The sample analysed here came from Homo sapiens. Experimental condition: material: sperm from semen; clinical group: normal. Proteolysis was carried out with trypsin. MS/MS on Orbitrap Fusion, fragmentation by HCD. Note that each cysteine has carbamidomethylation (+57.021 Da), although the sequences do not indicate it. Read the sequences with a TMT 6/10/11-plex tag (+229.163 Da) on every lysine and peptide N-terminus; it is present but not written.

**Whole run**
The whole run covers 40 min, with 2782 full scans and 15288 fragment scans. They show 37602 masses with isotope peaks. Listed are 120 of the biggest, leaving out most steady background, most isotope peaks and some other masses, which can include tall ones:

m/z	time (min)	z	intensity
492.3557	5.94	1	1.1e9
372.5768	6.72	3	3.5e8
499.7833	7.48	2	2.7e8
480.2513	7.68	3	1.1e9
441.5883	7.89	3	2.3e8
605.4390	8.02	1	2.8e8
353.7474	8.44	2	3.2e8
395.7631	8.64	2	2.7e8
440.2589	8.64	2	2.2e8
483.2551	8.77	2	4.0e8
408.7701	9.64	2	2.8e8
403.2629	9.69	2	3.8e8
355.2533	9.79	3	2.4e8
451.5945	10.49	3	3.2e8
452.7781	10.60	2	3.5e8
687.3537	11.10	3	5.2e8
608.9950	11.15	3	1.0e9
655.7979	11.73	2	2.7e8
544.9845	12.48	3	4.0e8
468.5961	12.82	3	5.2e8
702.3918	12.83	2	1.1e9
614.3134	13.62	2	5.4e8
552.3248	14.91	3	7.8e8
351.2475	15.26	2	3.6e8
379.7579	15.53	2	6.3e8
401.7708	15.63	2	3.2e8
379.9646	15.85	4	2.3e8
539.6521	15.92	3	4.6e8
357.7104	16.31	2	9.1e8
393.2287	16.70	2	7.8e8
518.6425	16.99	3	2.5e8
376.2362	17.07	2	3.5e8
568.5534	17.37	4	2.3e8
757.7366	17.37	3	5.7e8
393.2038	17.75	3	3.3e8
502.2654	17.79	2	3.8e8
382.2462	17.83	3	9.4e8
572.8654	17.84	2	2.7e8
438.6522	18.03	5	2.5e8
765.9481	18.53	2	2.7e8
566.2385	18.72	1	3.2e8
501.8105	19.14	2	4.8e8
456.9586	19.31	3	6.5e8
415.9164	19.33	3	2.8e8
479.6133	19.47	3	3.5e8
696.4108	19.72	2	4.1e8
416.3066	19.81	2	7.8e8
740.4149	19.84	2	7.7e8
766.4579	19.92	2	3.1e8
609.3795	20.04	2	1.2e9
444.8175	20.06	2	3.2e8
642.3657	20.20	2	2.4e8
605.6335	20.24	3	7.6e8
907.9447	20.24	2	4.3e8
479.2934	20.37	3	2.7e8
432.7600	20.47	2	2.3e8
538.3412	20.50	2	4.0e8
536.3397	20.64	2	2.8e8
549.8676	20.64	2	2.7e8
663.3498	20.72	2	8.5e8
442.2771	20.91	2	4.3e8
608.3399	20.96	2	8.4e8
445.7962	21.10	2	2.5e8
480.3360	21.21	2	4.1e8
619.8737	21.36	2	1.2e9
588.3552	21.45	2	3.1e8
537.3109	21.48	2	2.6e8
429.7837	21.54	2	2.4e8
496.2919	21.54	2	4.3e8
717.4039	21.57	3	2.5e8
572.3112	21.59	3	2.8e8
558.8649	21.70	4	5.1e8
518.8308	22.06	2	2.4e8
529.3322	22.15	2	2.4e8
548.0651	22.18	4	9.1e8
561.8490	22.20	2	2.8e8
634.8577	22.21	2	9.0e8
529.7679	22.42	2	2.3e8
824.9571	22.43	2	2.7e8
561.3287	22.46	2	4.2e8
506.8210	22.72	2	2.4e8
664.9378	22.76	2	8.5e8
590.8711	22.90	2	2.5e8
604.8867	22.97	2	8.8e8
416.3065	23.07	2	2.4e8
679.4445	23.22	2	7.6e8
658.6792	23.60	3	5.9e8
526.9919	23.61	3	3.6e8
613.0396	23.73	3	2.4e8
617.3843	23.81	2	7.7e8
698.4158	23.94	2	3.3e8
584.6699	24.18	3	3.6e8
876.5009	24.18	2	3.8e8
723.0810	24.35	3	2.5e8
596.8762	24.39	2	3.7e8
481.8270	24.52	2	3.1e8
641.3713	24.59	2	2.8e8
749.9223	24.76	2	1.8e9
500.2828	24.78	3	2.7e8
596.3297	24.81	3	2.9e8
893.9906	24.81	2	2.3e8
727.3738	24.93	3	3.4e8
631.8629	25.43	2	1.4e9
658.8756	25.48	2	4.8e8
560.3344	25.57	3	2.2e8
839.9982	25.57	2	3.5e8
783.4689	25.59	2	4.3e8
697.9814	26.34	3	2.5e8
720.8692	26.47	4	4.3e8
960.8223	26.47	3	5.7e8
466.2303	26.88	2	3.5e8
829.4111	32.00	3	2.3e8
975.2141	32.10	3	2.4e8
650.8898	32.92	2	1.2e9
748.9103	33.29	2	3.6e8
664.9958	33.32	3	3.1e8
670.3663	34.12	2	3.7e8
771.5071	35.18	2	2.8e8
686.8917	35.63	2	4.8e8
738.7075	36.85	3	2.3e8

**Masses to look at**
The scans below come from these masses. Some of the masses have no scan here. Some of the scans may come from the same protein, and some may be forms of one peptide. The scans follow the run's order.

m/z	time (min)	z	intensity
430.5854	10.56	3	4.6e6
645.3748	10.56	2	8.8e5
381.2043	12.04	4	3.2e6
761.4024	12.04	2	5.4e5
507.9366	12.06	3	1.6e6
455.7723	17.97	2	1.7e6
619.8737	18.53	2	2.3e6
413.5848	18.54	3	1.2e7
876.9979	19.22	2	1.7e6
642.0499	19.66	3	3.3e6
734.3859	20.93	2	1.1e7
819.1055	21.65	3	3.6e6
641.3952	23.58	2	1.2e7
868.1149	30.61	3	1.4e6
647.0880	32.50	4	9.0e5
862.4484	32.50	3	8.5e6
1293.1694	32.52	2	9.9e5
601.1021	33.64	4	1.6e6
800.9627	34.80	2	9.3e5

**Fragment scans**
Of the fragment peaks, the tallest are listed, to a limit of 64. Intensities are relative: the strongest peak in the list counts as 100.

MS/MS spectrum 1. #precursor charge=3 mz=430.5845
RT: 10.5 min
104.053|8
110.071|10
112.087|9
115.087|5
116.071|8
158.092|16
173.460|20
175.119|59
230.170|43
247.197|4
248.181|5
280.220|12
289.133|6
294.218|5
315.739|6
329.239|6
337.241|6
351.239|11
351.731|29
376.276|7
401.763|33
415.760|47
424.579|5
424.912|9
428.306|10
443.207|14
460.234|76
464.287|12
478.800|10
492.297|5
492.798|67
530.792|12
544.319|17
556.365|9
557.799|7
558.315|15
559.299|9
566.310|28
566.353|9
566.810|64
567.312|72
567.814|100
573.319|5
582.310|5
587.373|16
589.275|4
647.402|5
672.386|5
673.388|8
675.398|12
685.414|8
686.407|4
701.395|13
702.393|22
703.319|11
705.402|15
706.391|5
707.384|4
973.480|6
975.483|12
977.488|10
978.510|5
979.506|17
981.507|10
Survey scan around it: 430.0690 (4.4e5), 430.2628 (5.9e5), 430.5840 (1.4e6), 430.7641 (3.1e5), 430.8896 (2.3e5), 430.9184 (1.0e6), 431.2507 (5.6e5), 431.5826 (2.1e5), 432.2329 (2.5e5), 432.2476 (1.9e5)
Assignment: KNEPGMR
Match confidence: very high
Other contenders: -
From: Cytosolic 5'-nucleotidase 1B (NT5C1B, Q96P26)
Interpreted peaks: 104.053 [imm M]; 112.087 [imm R-NH3]; 158.092 [y1-NH3]; 175.119 [y1]; 230.170 [tag ion]; 289.133 [y2-NH3]; 294.218 [b1^2+]; 351.239 [b2^2+]; 415.760 [b3^2+]; 424.579 [prec-H2O^3+]; 424.912 [prec-NH3^3+]; 443.207 [y4-NH3]; 460.234 [y4]; 464.287 [b4^2+]; 492.798 [b5^2+]; 558.315 [b6^2+]; 589.275 [y5]; 703.319 [y6]

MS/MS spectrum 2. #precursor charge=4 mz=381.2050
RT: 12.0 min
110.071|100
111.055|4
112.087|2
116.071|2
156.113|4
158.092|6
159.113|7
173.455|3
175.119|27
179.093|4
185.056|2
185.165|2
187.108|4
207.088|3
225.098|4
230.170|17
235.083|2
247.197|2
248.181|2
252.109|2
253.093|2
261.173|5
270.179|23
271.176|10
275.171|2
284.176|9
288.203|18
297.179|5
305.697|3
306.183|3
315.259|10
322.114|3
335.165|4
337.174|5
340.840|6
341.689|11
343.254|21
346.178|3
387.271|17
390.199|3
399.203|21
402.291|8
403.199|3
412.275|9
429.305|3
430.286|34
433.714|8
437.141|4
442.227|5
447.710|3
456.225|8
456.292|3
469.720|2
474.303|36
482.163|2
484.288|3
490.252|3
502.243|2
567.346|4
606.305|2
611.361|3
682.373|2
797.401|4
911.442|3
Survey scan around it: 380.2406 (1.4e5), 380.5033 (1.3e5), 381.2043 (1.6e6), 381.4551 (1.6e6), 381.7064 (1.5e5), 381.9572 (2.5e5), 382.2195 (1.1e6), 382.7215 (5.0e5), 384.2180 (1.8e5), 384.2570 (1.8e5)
Assignment: LSHDDNHSVLR
Match confidence: very high
Other contenders: -
From: Coiled-coil domain-containing protein 63 (CCDC63, Q8NA47)
Interpreted peaks: 110.071 [imm H]; 112.087 [imm R-NH3]; 158.092 [y1-NH3]; 159.113 [SV-CO internal]; 175.119 [y1]; 187.108 [SV internal]; 207.088 [SH-H2O internal]; 225.098 [SH internal]; 230.170 [tag ion]; 252.109 [NH internal]; 253.093 [HD internal]; 271.176 [y2-NH3]; 275.171 [b3-H2O^2+]; 284.176 [b3^2+]; 288.203 [y2]; 297.179 [y5-H2O^2+]; 306.183 [y5^2+]; 315.259 [a1]; 341.689 [b4^2+]; 343.254 [b1]; 387.271 [y3]; 390.199 [b5-H2O^2+]; 399.203 [b5^2+]; 402.291 [a2]; 412.275 [b2-H2O]; 430.286 [b2]; 447.710 [b6-NH3^2+]; 456.225 [b6^2+]; 456.292 [y4-H2O]; 469.720 [y8-NH3^2+]; 474.303 [y4]; 482.163 [HDDN internal]; 567.346 [b3]; 611.361 [y5]; 682.373 [b4]; 797.401 [b5]; 911.442 [b6]

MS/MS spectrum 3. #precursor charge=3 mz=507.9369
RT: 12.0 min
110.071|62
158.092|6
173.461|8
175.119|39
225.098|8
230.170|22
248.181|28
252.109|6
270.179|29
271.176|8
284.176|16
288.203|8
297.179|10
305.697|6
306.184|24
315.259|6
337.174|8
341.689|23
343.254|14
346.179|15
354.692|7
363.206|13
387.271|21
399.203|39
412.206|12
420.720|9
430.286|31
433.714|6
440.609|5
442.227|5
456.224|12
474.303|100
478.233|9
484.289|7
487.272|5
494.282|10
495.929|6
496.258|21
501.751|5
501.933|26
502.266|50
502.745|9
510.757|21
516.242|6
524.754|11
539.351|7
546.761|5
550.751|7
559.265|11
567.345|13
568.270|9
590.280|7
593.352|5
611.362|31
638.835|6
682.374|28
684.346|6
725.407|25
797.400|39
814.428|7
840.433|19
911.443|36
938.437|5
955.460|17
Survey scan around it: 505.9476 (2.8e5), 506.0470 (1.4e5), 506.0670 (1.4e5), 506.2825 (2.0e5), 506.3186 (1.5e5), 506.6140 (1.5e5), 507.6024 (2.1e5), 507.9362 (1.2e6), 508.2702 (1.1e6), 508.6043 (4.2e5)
The same neutral mass as scan 2, in a different charge state and at about the same time. Shared peaks include that scan's b6, b6^2+, y1, y2, y3, y4, y5 and y5^2+.
Assignment: LSHDDNHSVLR
Match confidence: very high
Other contenders: -
From: Coiled-coil domain-containing protein 63 (CCDC63, Q8NA47)
Interpreted peaks: 110.071 [imm H]; 158.092 [y1-NH3]; 175.119 [y1]; 225.098 [SH internal]; 230.170 [tag ion]; 252.109 [NH internal]; 271.176 [y2-NH3]; 284.176 [b3^2+]; 288.203 [y2]; 297.179 [y5-H2O^2+]; 306.184 [y5^2+]; 315.259 [a1]; 341.689 [b4^2+]; 343.254 [b1]; 354.692 [y6-NH3^2+]; 363.206 [y6^2+]; 387.271 [y3]; 399.203 [b5^2+]; 412.206 [y7-NH3^2+]; 420.720 [y7^2+]; 430.286 [b2]; 456.224 [b6^2+]; 474.303 [y4]; 478.233 [y8^2+]; 501.933 [prec-H2O^3+]; 502.266 [prec-NH3^3+]; 516.242 [b7-NH3^2+]; 524.754 [b7^2+]; 539.351 [a3]; 546.761 [y9^2+]; 559.265 [b8-H2O^2+]; 567.345 [b3]; 568.270 [b8^2+]; 590.280 [y10^2+]; 593.352 [y5-H2O]; 611.362 [y5]; 682.374 [b4]; 725.407 [y6]; 797.400 [b5]; 840.433 [y7]; 911.443 [b6]; 938.437 [y8-NH3]; 955.460 [y8]

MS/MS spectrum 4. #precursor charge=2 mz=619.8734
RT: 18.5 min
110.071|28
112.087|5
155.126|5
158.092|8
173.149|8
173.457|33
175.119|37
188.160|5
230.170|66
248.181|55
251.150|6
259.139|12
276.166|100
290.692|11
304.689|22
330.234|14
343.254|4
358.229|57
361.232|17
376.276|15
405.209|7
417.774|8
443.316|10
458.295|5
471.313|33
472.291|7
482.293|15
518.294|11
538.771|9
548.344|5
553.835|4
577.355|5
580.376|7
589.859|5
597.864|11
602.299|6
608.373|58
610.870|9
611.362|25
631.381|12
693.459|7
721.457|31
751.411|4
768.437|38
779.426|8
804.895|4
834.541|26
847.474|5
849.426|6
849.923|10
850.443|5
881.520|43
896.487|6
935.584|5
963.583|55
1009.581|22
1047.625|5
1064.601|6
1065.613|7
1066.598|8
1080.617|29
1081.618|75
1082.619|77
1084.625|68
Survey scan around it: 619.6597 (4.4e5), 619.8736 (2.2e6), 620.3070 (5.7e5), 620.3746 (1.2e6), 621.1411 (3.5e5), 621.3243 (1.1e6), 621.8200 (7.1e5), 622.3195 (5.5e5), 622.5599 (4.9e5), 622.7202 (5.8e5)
Assignment: QIHILETR
Match confidence: very high
Other contenders: -
From: Coiled-coil domain-containing protein 63 (CCDC63, Q8NA47)
Interpreted peaks: 110.071 [imm H]; 112.087 [imm R-NH3]; 158.092 [y1-NH3]; 175.119 [y1]; 230.170 [tag ion]; 251.150 [IH internal]; 259.139 [y2-NH3]; 276.166 [y2]; 330.234 [a1]; 358.229 [b1]; 361.232 [b4^2+]; 405.209 [y3]; 417.774 [b5^2+]; 443.316 [a2]; 471.313 [b2]; 482.293 [b6^2+]; 518.294 [y4]; 580.376 [a3]; 608.373 [b3]; 610.870 [prec-H2O^2+]; 611.362 [prec-NH3^2+]; 631.381 [y5]; 693.459 [a4]; 721.457 [b4]; 751.411 [y6-NH3]; 768.437 [y6]; 834.541 [b5]; 881.520 [y7]; 935.584 [a6]; 963.583 [b6]

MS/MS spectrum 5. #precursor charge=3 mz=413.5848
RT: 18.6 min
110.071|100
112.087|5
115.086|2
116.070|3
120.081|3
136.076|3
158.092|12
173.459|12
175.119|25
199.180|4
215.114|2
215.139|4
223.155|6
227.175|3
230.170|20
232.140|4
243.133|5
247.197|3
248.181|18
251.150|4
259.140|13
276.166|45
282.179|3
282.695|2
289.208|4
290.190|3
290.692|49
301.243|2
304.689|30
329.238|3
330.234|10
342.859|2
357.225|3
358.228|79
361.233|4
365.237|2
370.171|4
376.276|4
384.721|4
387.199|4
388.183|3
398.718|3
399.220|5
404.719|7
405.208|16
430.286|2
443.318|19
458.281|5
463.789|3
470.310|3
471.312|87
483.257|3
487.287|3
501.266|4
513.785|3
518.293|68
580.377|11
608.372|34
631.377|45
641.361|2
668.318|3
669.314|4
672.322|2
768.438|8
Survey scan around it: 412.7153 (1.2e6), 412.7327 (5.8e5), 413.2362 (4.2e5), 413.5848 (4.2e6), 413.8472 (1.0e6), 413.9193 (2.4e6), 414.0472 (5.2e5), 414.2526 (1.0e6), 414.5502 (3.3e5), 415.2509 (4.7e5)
The same neutral mass as scan 4, at another charge and at about the same time. Shared peaks include scan 4's b3, b4^2+, y1, y2, y3, y4, y5 and y6.
Assignment: QIHILETR
Match confidence: very high
Other contenders: -
From: Coiled-coil domain-containing protein 63 (CCDC63, Q8NA47)
Interpreted peaks: 110.071 [imm H]; 112.087 [imm R-NH3]; 158.092 [y1-NH3]; 175.119 [y1]; 199.180 [IL-CO internal]; 215.139 [LE-CO internal]; 223.155 [IH-CO internal]; 227.175 [IL internal]; 230.170 [tag ion]; 243.133 [LE internal]; 251.150 [IH internal]; 259.140 [y2-NH3]; 276.166 [y2]; 304.689 [b3^2+]; 330.234 [a1]; 358.228 [b1]; 361.233 [b4^2+]; 384.721 [y6^2+]; 387.199 [y3-H2O]; 388.183 [y3-NH3]; 405.208 [y3]; 443.318 [a2]; 471.312 [b2]; 501.266 [y4-NH3]; 518.293 [y4]; 580.377 [a3]; 608.372 [b3]; 631.377 [y5]; 768.438 [y6]

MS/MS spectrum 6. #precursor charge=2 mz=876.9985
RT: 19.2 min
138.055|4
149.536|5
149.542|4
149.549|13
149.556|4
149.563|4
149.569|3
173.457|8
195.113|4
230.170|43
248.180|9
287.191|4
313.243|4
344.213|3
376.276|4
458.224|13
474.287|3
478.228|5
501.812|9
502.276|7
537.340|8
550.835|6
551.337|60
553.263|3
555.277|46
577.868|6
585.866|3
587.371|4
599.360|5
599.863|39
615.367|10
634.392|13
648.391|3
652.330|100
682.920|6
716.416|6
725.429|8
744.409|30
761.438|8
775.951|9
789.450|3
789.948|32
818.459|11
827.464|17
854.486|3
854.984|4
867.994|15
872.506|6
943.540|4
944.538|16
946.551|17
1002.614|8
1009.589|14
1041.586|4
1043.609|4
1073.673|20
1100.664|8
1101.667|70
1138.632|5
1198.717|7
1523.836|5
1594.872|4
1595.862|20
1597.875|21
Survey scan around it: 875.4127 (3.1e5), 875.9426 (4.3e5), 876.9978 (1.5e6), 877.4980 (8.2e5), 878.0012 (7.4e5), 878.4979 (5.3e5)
Assignment: unknown

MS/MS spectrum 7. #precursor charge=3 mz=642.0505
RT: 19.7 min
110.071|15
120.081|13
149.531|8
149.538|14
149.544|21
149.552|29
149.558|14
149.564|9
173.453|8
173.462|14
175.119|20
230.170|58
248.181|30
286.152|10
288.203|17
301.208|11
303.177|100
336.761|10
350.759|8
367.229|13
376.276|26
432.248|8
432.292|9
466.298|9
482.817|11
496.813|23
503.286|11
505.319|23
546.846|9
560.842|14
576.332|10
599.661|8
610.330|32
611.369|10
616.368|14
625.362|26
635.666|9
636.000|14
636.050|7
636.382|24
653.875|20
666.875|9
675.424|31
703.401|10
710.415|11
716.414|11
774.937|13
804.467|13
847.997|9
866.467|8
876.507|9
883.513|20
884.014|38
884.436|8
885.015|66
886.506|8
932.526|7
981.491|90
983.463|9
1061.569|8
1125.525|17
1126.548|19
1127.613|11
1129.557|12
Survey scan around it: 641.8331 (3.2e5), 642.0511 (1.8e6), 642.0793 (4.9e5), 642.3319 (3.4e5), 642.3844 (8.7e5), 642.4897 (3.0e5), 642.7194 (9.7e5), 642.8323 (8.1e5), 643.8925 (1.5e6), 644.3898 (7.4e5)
Assignment: KIYEQEGLEK
Match confidence: very high
Other contenders: -
From: Cytosolic 5'-nucleotidase 1B (NT5C1B, Q96P26)
Interpreted peaks: 230.170 [tag ion]; 350.759 [b2^2+]; 376.276 [y1]; 432.292 [b3^2+]; 496.813 [b4^2+]; 505.319 [y2]; 560.842 [b5^2+]; 625.362 [b6^2+]; 636.050 [prec-H2O^3+]; 653.875 [b7^2+]; 675.424 [y4]; 710.415 [b8^2+]; 774.937 [b9^2+]; 804.467 [y5]; 932.526 [y6]; 1061.569 [y7]

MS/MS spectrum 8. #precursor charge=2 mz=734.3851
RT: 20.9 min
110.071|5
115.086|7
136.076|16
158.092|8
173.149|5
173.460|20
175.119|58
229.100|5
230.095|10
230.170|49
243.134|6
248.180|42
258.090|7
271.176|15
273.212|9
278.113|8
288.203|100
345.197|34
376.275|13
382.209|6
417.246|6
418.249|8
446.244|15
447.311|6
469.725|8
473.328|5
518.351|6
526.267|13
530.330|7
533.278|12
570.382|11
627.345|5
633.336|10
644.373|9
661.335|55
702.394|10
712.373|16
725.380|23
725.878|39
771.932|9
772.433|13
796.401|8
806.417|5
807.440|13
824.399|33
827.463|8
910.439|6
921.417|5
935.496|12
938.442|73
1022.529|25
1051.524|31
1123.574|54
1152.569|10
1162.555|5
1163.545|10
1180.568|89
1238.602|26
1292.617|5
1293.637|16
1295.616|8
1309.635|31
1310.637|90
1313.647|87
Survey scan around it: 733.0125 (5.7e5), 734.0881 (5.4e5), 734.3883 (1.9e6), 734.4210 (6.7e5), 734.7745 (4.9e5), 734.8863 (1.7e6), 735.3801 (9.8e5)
Assignment: DTSQYNLEIR
Match confidence: very high
Other contenders: -
From: Coiled-coil domain-containing protein 63 (CCDC63, Q8NA47)
Interpreted peaks: 136.076 [imm Y]; 158.092 [y1-NH3]; 175.119 [y1]; 230.170 [tag ion]; 243.134 [LE internal]; 271.176 [y2-NH3]; 278.113 [YN internal]; 288.203 [y2]; 345.197 [b1]; 417.246 [y3]; 418.249 [a2]; 446.244 [b2]; 530.330 [y4]; 533.278 [b3]; 627.345 [y5-NH3]; 633.336 [a4]; 644.373 [y5]; 661.335 [b4]; 725.380 [prec-H2O^2+]; 725.878 [prec-NH3^2+]; 796.401 [a5]; 807.440 [y6]; 824.399 [b5]; 921.417 [b6-NH3]; 935.496 [y7]; 938.442 [b6]; 1022.529 [y8]; 1051.524 [b7]; 1123.574 [y9]; 1152.569 [a8]; 1162.555 [b8-H2O]; 1163.545 [b8-NH3]; 1180.568 [b8]

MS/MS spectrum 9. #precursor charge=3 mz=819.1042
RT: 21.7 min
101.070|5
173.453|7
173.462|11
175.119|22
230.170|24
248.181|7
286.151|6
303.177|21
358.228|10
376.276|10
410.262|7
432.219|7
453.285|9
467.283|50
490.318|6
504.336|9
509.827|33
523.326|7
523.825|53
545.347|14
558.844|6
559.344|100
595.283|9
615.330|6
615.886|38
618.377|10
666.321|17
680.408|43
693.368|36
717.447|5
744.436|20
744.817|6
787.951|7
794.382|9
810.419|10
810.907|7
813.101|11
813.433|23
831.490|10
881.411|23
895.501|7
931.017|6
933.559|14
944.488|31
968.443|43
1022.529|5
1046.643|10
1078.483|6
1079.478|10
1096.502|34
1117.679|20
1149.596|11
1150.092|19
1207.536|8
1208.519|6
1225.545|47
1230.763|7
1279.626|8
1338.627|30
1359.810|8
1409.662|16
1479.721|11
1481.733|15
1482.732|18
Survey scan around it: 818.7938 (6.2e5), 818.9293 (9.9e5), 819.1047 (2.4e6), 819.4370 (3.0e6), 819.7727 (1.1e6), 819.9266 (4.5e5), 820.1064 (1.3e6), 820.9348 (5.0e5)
Assignment: KTMNLAIEQSSQAYEQR
Match confidence: very high
Other contenders: -
From: Coiled-coil domain-containing protein 63 (CCDC63, Q8NA47)
Interpreted peaks: 101.070 [imm Q]; 175.119 [y1]; 230.170 [tag ion]; 286.151 [y2-NH3]; 303.177 [y2]; 410.262 [b3^2+]; 432.219 [y3]; 467.283 [b4^2+]; 523.825 [b5^2+]; 559.344 [b6^2+]; 595.283 [y4]; 615.886 [b7^2+]; 666.321 [y5]; 680.408 [b8^2+]; 744.436 [b9^2+]; 787.951 [b10^2+]; 794.382 [y6]; 813.101 [prec-H2O^3+]; 813.433 [prec-NH3^3+]; 881.411 [y7]; 895.501 [b12^2+]; 931.017 [b13^2+]; 933.559 [b4]; 968.443 [y8]; 1046.643 [b5]; 1078.483 [y9-H2O]; 1079.478 [y9-NH3]; 1096.502 [y9]; 1117.679 [b6]; 1207.536 [y10-H2O]; 1208.519 [y10-NH3]; 1225.545 [y10]; 1230.763 [b7]; 1338.627 [y11]; 1359.810 [b8]; 1409.662 [y12]
Likely co-fragmented peptide: QQETLDVGSFQR, charge 2, m/z 818.93; its peaks: 615.330 [b3]; 693.368 [y6]; 944.488 [b6]; 1022.529 [y9]; 1279.626 [y11]

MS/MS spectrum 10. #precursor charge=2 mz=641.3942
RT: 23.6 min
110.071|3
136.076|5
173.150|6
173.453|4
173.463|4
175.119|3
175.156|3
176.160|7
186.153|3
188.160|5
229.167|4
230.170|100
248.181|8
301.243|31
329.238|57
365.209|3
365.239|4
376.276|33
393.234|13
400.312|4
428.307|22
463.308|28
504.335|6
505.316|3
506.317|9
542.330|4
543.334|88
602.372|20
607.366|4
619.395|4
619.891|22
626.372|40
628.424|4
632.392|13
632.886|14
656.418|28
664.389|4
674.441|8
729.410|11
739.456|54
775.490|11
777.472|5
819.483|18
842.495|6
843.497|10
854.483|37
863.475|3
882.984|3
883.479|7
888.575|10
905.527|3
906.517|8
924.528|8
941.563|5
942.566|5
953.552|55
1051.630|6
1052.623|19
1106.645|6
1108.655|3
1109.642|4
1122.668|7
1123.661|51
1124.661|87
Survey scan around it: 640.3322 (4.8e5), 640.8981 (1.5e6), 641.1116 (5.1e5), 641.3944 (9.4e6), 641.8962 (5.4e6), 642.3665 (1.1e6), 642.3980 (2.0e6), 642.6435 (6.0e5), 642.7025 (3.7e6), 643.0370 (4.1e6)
Assignment: VVDIYSK
Match confidence: very high
Other contenders: -
From: 5'-AMP-activated protein kinase subunit gamma-1 (PRKAG1, P54619) (or a close relative)
Interpreted peaks: 136.076 [imm Y]; 230.170 [tag ion]; 301.243 [a1]; 329.238 [b1]; 376.276 [y1]; 400.312 [a2]; 428.307 [b2]; 463.308 [y2]; 543.334 [b3]; 626.372 [y3]; 628.424 [a4]; 632.392 [prec-H2O^2+]; 632.886 [prec-NH3^2+]; 656.418 [b4]; 739.456 [y4]; 819.483 [b5]; 854.483 [y5]; 906.517 [b6]; 953.552 [y6]

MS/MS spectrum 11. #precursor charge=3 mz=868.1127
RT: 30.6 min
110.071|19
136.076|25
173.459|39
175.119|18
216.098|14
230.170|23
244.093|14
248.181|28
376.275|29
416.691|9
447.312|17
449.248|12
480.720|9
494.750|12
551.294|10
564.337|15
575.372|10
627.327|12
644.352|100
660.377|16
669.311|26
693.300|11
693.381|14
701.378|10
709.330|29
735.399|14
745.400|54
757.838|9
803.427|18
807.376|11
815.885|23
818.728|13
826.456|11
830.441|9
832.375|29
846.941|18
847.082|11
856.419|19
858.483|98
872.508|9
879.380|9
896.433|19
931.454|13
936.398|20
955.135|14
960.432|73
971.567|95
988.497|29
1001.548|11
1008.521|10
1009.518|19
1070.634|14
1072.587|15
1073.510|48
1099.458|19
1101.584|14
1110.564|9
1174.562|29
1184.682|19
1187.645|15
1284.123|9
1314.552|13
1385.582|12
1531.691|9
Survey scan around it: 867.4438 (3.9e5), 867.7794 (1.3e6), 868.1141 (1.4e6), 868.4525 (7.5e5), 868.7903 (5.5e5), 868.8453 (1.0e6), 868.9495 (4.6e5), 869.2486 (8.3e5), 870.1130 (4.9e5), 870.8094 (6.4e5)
Assignment: YM[Oxidation]EYQLTNENVILTPGPAFR picked at isotope +1
Match confidence: very high
Other contenders: -
From: Cytosolic 5'-nucleotidase 1B (NT5C1B, Q96P26)
Interpreted peaks: 136.076 [imm Y]; 175.119 [y1]; 216.098 [TN internal]; 230.170 [tag ion]; 244.093 [NE internal]; 627.327 [y6-NH3]; 644.352 [y6]; 669.311 [b3]; 745.400 [y7]; 832.375 [b4]; 858.483 [y8]; 896.433 [b5-CH4SO]; 960.432 [b5]; 971.567 [y9]; 1009.518 [b6-CH4SO]; 1070.634 [y10]; 1073.510 [b6]; 1110.564 [b7-CH4SO]; 1174.562 [b7]; 1184.682 [y11]; 1531.691 [b10]

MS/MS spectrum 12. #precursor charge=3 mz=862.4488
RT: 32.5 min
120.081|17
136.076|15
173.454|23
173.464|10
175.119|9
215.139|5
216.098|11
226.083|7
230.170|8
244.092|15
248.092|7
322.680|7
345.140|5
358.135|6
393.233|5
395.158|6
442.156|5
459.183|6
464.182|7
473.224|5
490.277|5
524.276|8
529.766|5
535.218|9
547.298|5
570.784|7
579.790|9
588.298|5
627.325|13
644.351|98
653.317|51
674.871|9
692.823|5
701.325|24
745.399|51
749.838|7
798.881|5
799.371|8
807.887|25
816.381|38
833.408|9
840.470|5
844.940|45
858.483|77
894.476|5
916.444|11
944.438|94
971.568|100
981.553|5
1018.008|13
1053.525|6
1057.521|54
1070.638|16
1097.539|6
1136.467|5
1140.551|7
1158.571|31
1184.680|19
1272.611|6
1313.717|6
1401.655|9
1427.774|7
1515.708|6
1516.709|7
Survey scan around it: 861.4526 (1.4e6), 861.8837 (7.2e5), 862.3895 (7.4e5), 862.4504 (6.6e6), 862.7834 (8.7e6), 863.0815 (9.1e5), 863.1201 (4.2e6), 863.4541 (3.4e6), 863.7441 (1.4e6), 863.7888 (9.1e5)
Assignment: YMEYQLTNENVILTPGPAFR
Match confidence: very high
Other contenders: -
From: Cytosolic 5'-nucleotidase 1B (NT5C1B, Q96P26)
Interpreted peaks: 120.081 [imm F]; 136.076 [imm Y]; 175.119 [y1]; 215.139 [LT internal]; 216.098 [TN internal]; 226.083 [NE-H2O internal]; 230.170 [tag ion]; 244.092 [NE internal]; 322.680 [y6^2+]; 345.140 [TNE internal]; 358.135 [NEN internal]; 393.233 [b1]; 459.183 [TNEN internal]; 490.277 [y4]; 524.276 [b2]; 547.298 [y5]; 627.325 [y6-NH3]; 644.351 [y6]; 653.317 [b3]; 745.399 [y7]; 816.381 [b4]; 840.470 [y8-H2O]; 858.483 [y8]; 916.444 [a5]; 944.438 [b5]; 971.568 [y9]; 1057.521 [b6]; 1070.638 [y10]; 1140.551 [b7-H2O]; 1158.571 [b7]; 1184.680 [y11]; 1272.611 [b8]; 1313.717 [y12]; 1401.655 [b9]; 1427.774 [y13]; 1515.708 [b10]; 1516.709 [b10 iso1]

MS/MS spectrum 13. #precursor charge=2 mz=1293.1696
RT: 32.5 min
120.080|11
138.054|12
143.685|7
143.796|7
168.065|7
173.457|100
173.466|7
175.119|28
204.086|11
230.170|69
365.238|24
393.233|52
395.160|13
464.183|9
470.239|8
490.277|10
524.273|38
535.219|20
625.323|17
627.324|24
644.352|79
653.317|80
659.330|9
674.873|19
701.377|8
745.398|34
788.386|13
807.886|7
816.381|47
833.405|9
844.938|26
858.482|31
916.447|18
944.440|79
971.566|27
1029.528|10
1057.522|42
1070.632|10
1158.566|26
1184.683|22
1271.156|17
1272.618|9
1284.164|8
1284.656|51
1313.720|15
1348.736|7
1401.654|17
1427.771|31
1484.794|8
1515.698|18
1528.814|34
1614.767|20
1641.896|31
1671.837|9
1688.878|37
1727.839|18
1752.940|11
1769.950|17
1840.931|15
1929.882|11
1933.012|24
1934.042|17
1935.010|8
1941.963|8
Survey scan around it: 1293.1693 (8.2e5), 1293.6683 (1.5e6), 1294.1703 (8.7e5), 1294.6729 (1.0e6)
The same neutral mass as scan 12, at another charge and at about the same time. The peaks in common include that scan's y6, y7, y8, y9, y10, y11, y12 and y13.
Assignment: YMEYQLTNENVILTPGPAFR
Match confidence: very high
Other contenders: -
From: Cytosolic 5'-nucleotidase 1B (NT5C1B, Q96P26)
Interpreted peaks: 120.080 [imm F]; 175.119 [y1]; 230.170 [tag ion]; 365.238 [a1]; 393.233 [b1]; 470.239 [PGPAF internal]; 490.277 [y4]; 524.273 [b2]; 625.323 [a3]; 627.324 [y6-NH3]; 644.352 [y6]; 653.317 [b3]; 745.398 [y7]; 788.386 [a4]; 816.381 [b4]; 858.482 [y8]; 916.447 [a5]; 944.440 [b5]; 971.566 [y9]; 1029.528 [a6]; 1057.522 [b6]; 1070.632 [y10]; 1158.566 [b7]; 1184.683 [y11]; 1272.618 [b8]; 1284.164 [prec-H2O^2+]; 1284.656 [prec-NH3^2+]; 1313.720 [y12]; 1401.654 [b9]; 1427.771 [y13]; 1515.698 [b10]; 1528.814 [y14]; 1614.767 [b11]; 1641.896 [y15]; 1727.839 [b12]; 1752.940 [y16-NH3]; 1769.950 [y16]; 1840.931 [b13]; 1933.012 [y17]

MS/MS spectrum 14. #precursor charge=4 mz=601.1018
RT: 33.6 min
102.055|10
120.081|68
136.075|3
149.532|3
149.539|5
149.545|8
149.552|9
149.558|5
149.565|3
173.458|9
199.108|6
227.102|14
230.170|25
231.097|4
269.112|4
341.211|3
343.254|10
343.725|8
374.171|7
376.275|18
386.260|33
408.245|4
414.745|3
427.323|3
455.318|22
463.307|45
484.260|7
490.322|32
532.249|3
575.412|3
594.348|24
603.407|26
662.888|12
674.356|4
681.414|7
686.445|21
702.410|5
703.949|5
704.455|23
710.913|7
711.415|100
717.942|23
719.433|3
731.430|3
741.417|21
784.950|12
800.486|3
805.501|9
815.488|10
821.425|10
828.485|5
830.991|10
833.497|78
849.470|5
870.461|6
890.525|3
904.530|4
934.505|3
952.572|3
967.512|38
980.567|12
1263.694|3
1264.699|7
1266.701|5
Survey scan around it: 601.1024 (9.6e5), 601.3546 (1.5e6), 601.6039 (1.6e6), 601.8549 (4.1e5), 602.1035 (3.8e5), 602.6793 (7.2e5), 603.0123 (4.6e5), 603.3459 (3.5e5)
Assignment: LFITEFPKPEFMSK
Match confidence: very high
Other contenders: -
From: 5'-AMP-activated protein kinase subunit gamma-1 (PRKAG1, P54619)
Interpreted peaks: 102.055 [imm E]; 120.081 [imm F]; 199.108 [PE-CO internal]; 227.102 [PE internal]; 230.170 [tag ion]; 231.097 [TE internal]; 343.254 [b1]; 374.171 [EFP internal]; 376.275 [y1]; 427.323 [PK-CO internal]; 455.318 [PK internal]; 463.307 [y2]; 484.260 [y6^2+]; 490.322 [b2]; 575.412 [a3]; 594.348 [y3]; 603.407 [b3]; 662.888 [y7^2+]; 681.414 [PKPE internal]; 686.445 [b4-H2O]; 702.410 [y8-H2O^2+]; 704.455 [b4]; 711.415 [y8^2+]; 717.942 [b8^2+]; 731.430 [EFPK internal]; 741.417 [y4]; 784.950 [y9^2+]; 805.501 [a5]; 815.488 [b5-H2O]; 828.485 [PKPEF internal]; 830.991 [b10^2+]; 833.497 [b5]; 849.470 [y10^2+]; 870.461 [y5]; 904.530 [b11^2+]; 952.572 [a6]; 967.512 [y6]; 980.567 [b6]

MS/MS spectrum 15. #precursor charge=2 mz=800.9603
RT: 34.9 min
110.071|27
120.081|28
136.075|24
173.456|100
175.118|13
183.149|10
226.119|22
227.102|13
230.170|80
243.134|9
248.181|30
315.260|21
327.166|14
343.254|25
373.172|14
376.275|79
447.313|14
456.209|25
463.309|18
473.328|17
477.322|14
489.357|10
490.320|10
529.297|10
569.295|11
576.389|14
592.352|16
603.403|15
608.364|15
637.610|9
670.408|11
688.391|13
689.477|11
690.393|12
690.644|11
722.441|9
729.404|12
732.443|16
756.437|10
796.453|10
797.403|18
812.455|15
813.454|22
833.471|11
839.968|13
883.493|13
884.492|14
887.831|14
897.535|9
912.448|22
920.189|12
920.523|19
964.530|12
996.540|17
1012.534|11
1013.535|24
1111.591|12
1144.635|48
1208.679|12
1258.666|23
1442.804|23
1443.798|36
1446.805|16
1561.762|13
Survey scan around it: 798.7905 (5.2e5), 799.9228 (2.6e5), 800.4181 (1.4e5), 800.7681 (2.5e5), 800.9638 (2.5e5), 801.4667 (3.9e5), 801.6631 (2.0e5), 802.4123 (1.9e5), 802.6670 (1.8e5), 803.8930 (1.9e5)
Assignment: IFFCDILSK
Match confidence: very high
Other contenders: -
From: Ubiquitin-protein ligase E3B (UBE3B, Q7Z3V4)
Interpreted peaks: 120.081 [imm F]; 230.170 [tag ion]; 315.260 [a1]; 343.254 [b1]; 376.275 [y1]; 463.309 [y2]; 490.320 [b2]; 576.389 [y3]; 689.477 [y4]; 912.448 [b5]; 964.530 [y6]; 1111.591 [y7]; 1258.666 [y8]

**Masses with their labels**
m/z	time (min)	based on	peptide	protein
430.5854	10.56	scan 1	KNEPGMR	NT5C1B
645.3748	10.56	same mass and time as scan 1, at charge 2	KNEPGMR	NT5C1B
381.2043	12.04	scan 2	LSHDDNHSVLR	CCDC63
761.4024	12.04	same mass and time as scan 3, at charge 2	LSHDDNHSVLR	CCDC63
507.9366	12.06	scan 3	LSHDDNHSVLR	CCDC63
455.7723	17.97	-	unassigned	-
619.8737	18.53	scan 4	QIHILETR	CCDC63
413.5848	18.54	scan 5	QIHILETR	CCDC63
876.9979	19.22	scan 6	unassigned	-
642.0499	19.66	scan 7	KIYEQEGLEK	NT5C1B
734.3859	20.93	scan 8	DTSQYNLEIR	CCDC63
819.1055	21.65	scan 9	KTMNLAIEQSSQAYEQR	CCDC63
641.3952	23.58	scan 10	VVDIYSK	PRKAG1 (or a close relative)
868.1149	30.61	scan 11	YM[Oxidation]EYQLTNENVILTPGPAFR picked at isotope +1	NT5C1B
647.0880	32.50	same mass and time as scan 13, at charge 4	YMEYQLTNENVILTPGPAFR	NT5C1B
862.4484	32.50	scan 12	YMEYQLTNENVILTPGPAFR	NT5C1B
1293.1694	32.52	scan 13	YMEYQLTNENVILTPGPAFR	NT5C1B
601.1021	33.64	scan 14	LFITEFPKPEFMSK	PRKAG1
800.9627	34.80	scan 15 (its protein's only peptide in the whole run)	IFFCDILSK	UBE3B (rests on one peptide)

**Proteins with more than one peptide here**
- Scans 1, 7, 11, 12 and 13: 3 peptides of Cytosolic 5'-nucleotidase 1B (NT5C1B, Q96P26). These scans cover residues 10-16 and 325-354 of its 610 residues.
- Scans 2, 3, 4, 5, 8 and 9: 4 peptides of Coiled-coil domain-containing protein 63 (CCDC63, Q8NA47). These scans cover residues 153-160, 208-224, 241-250 and 370-380 of its 563 residues.
- Scans 10 and 14: 2 peptides of 5'-AMP-activated protein kinase subunit gamma-1 (PRKAG1, P54619). These scans cover residues 178-191 and 237-243 of its 331 residues. 1 of the peptides could also come from a close relative.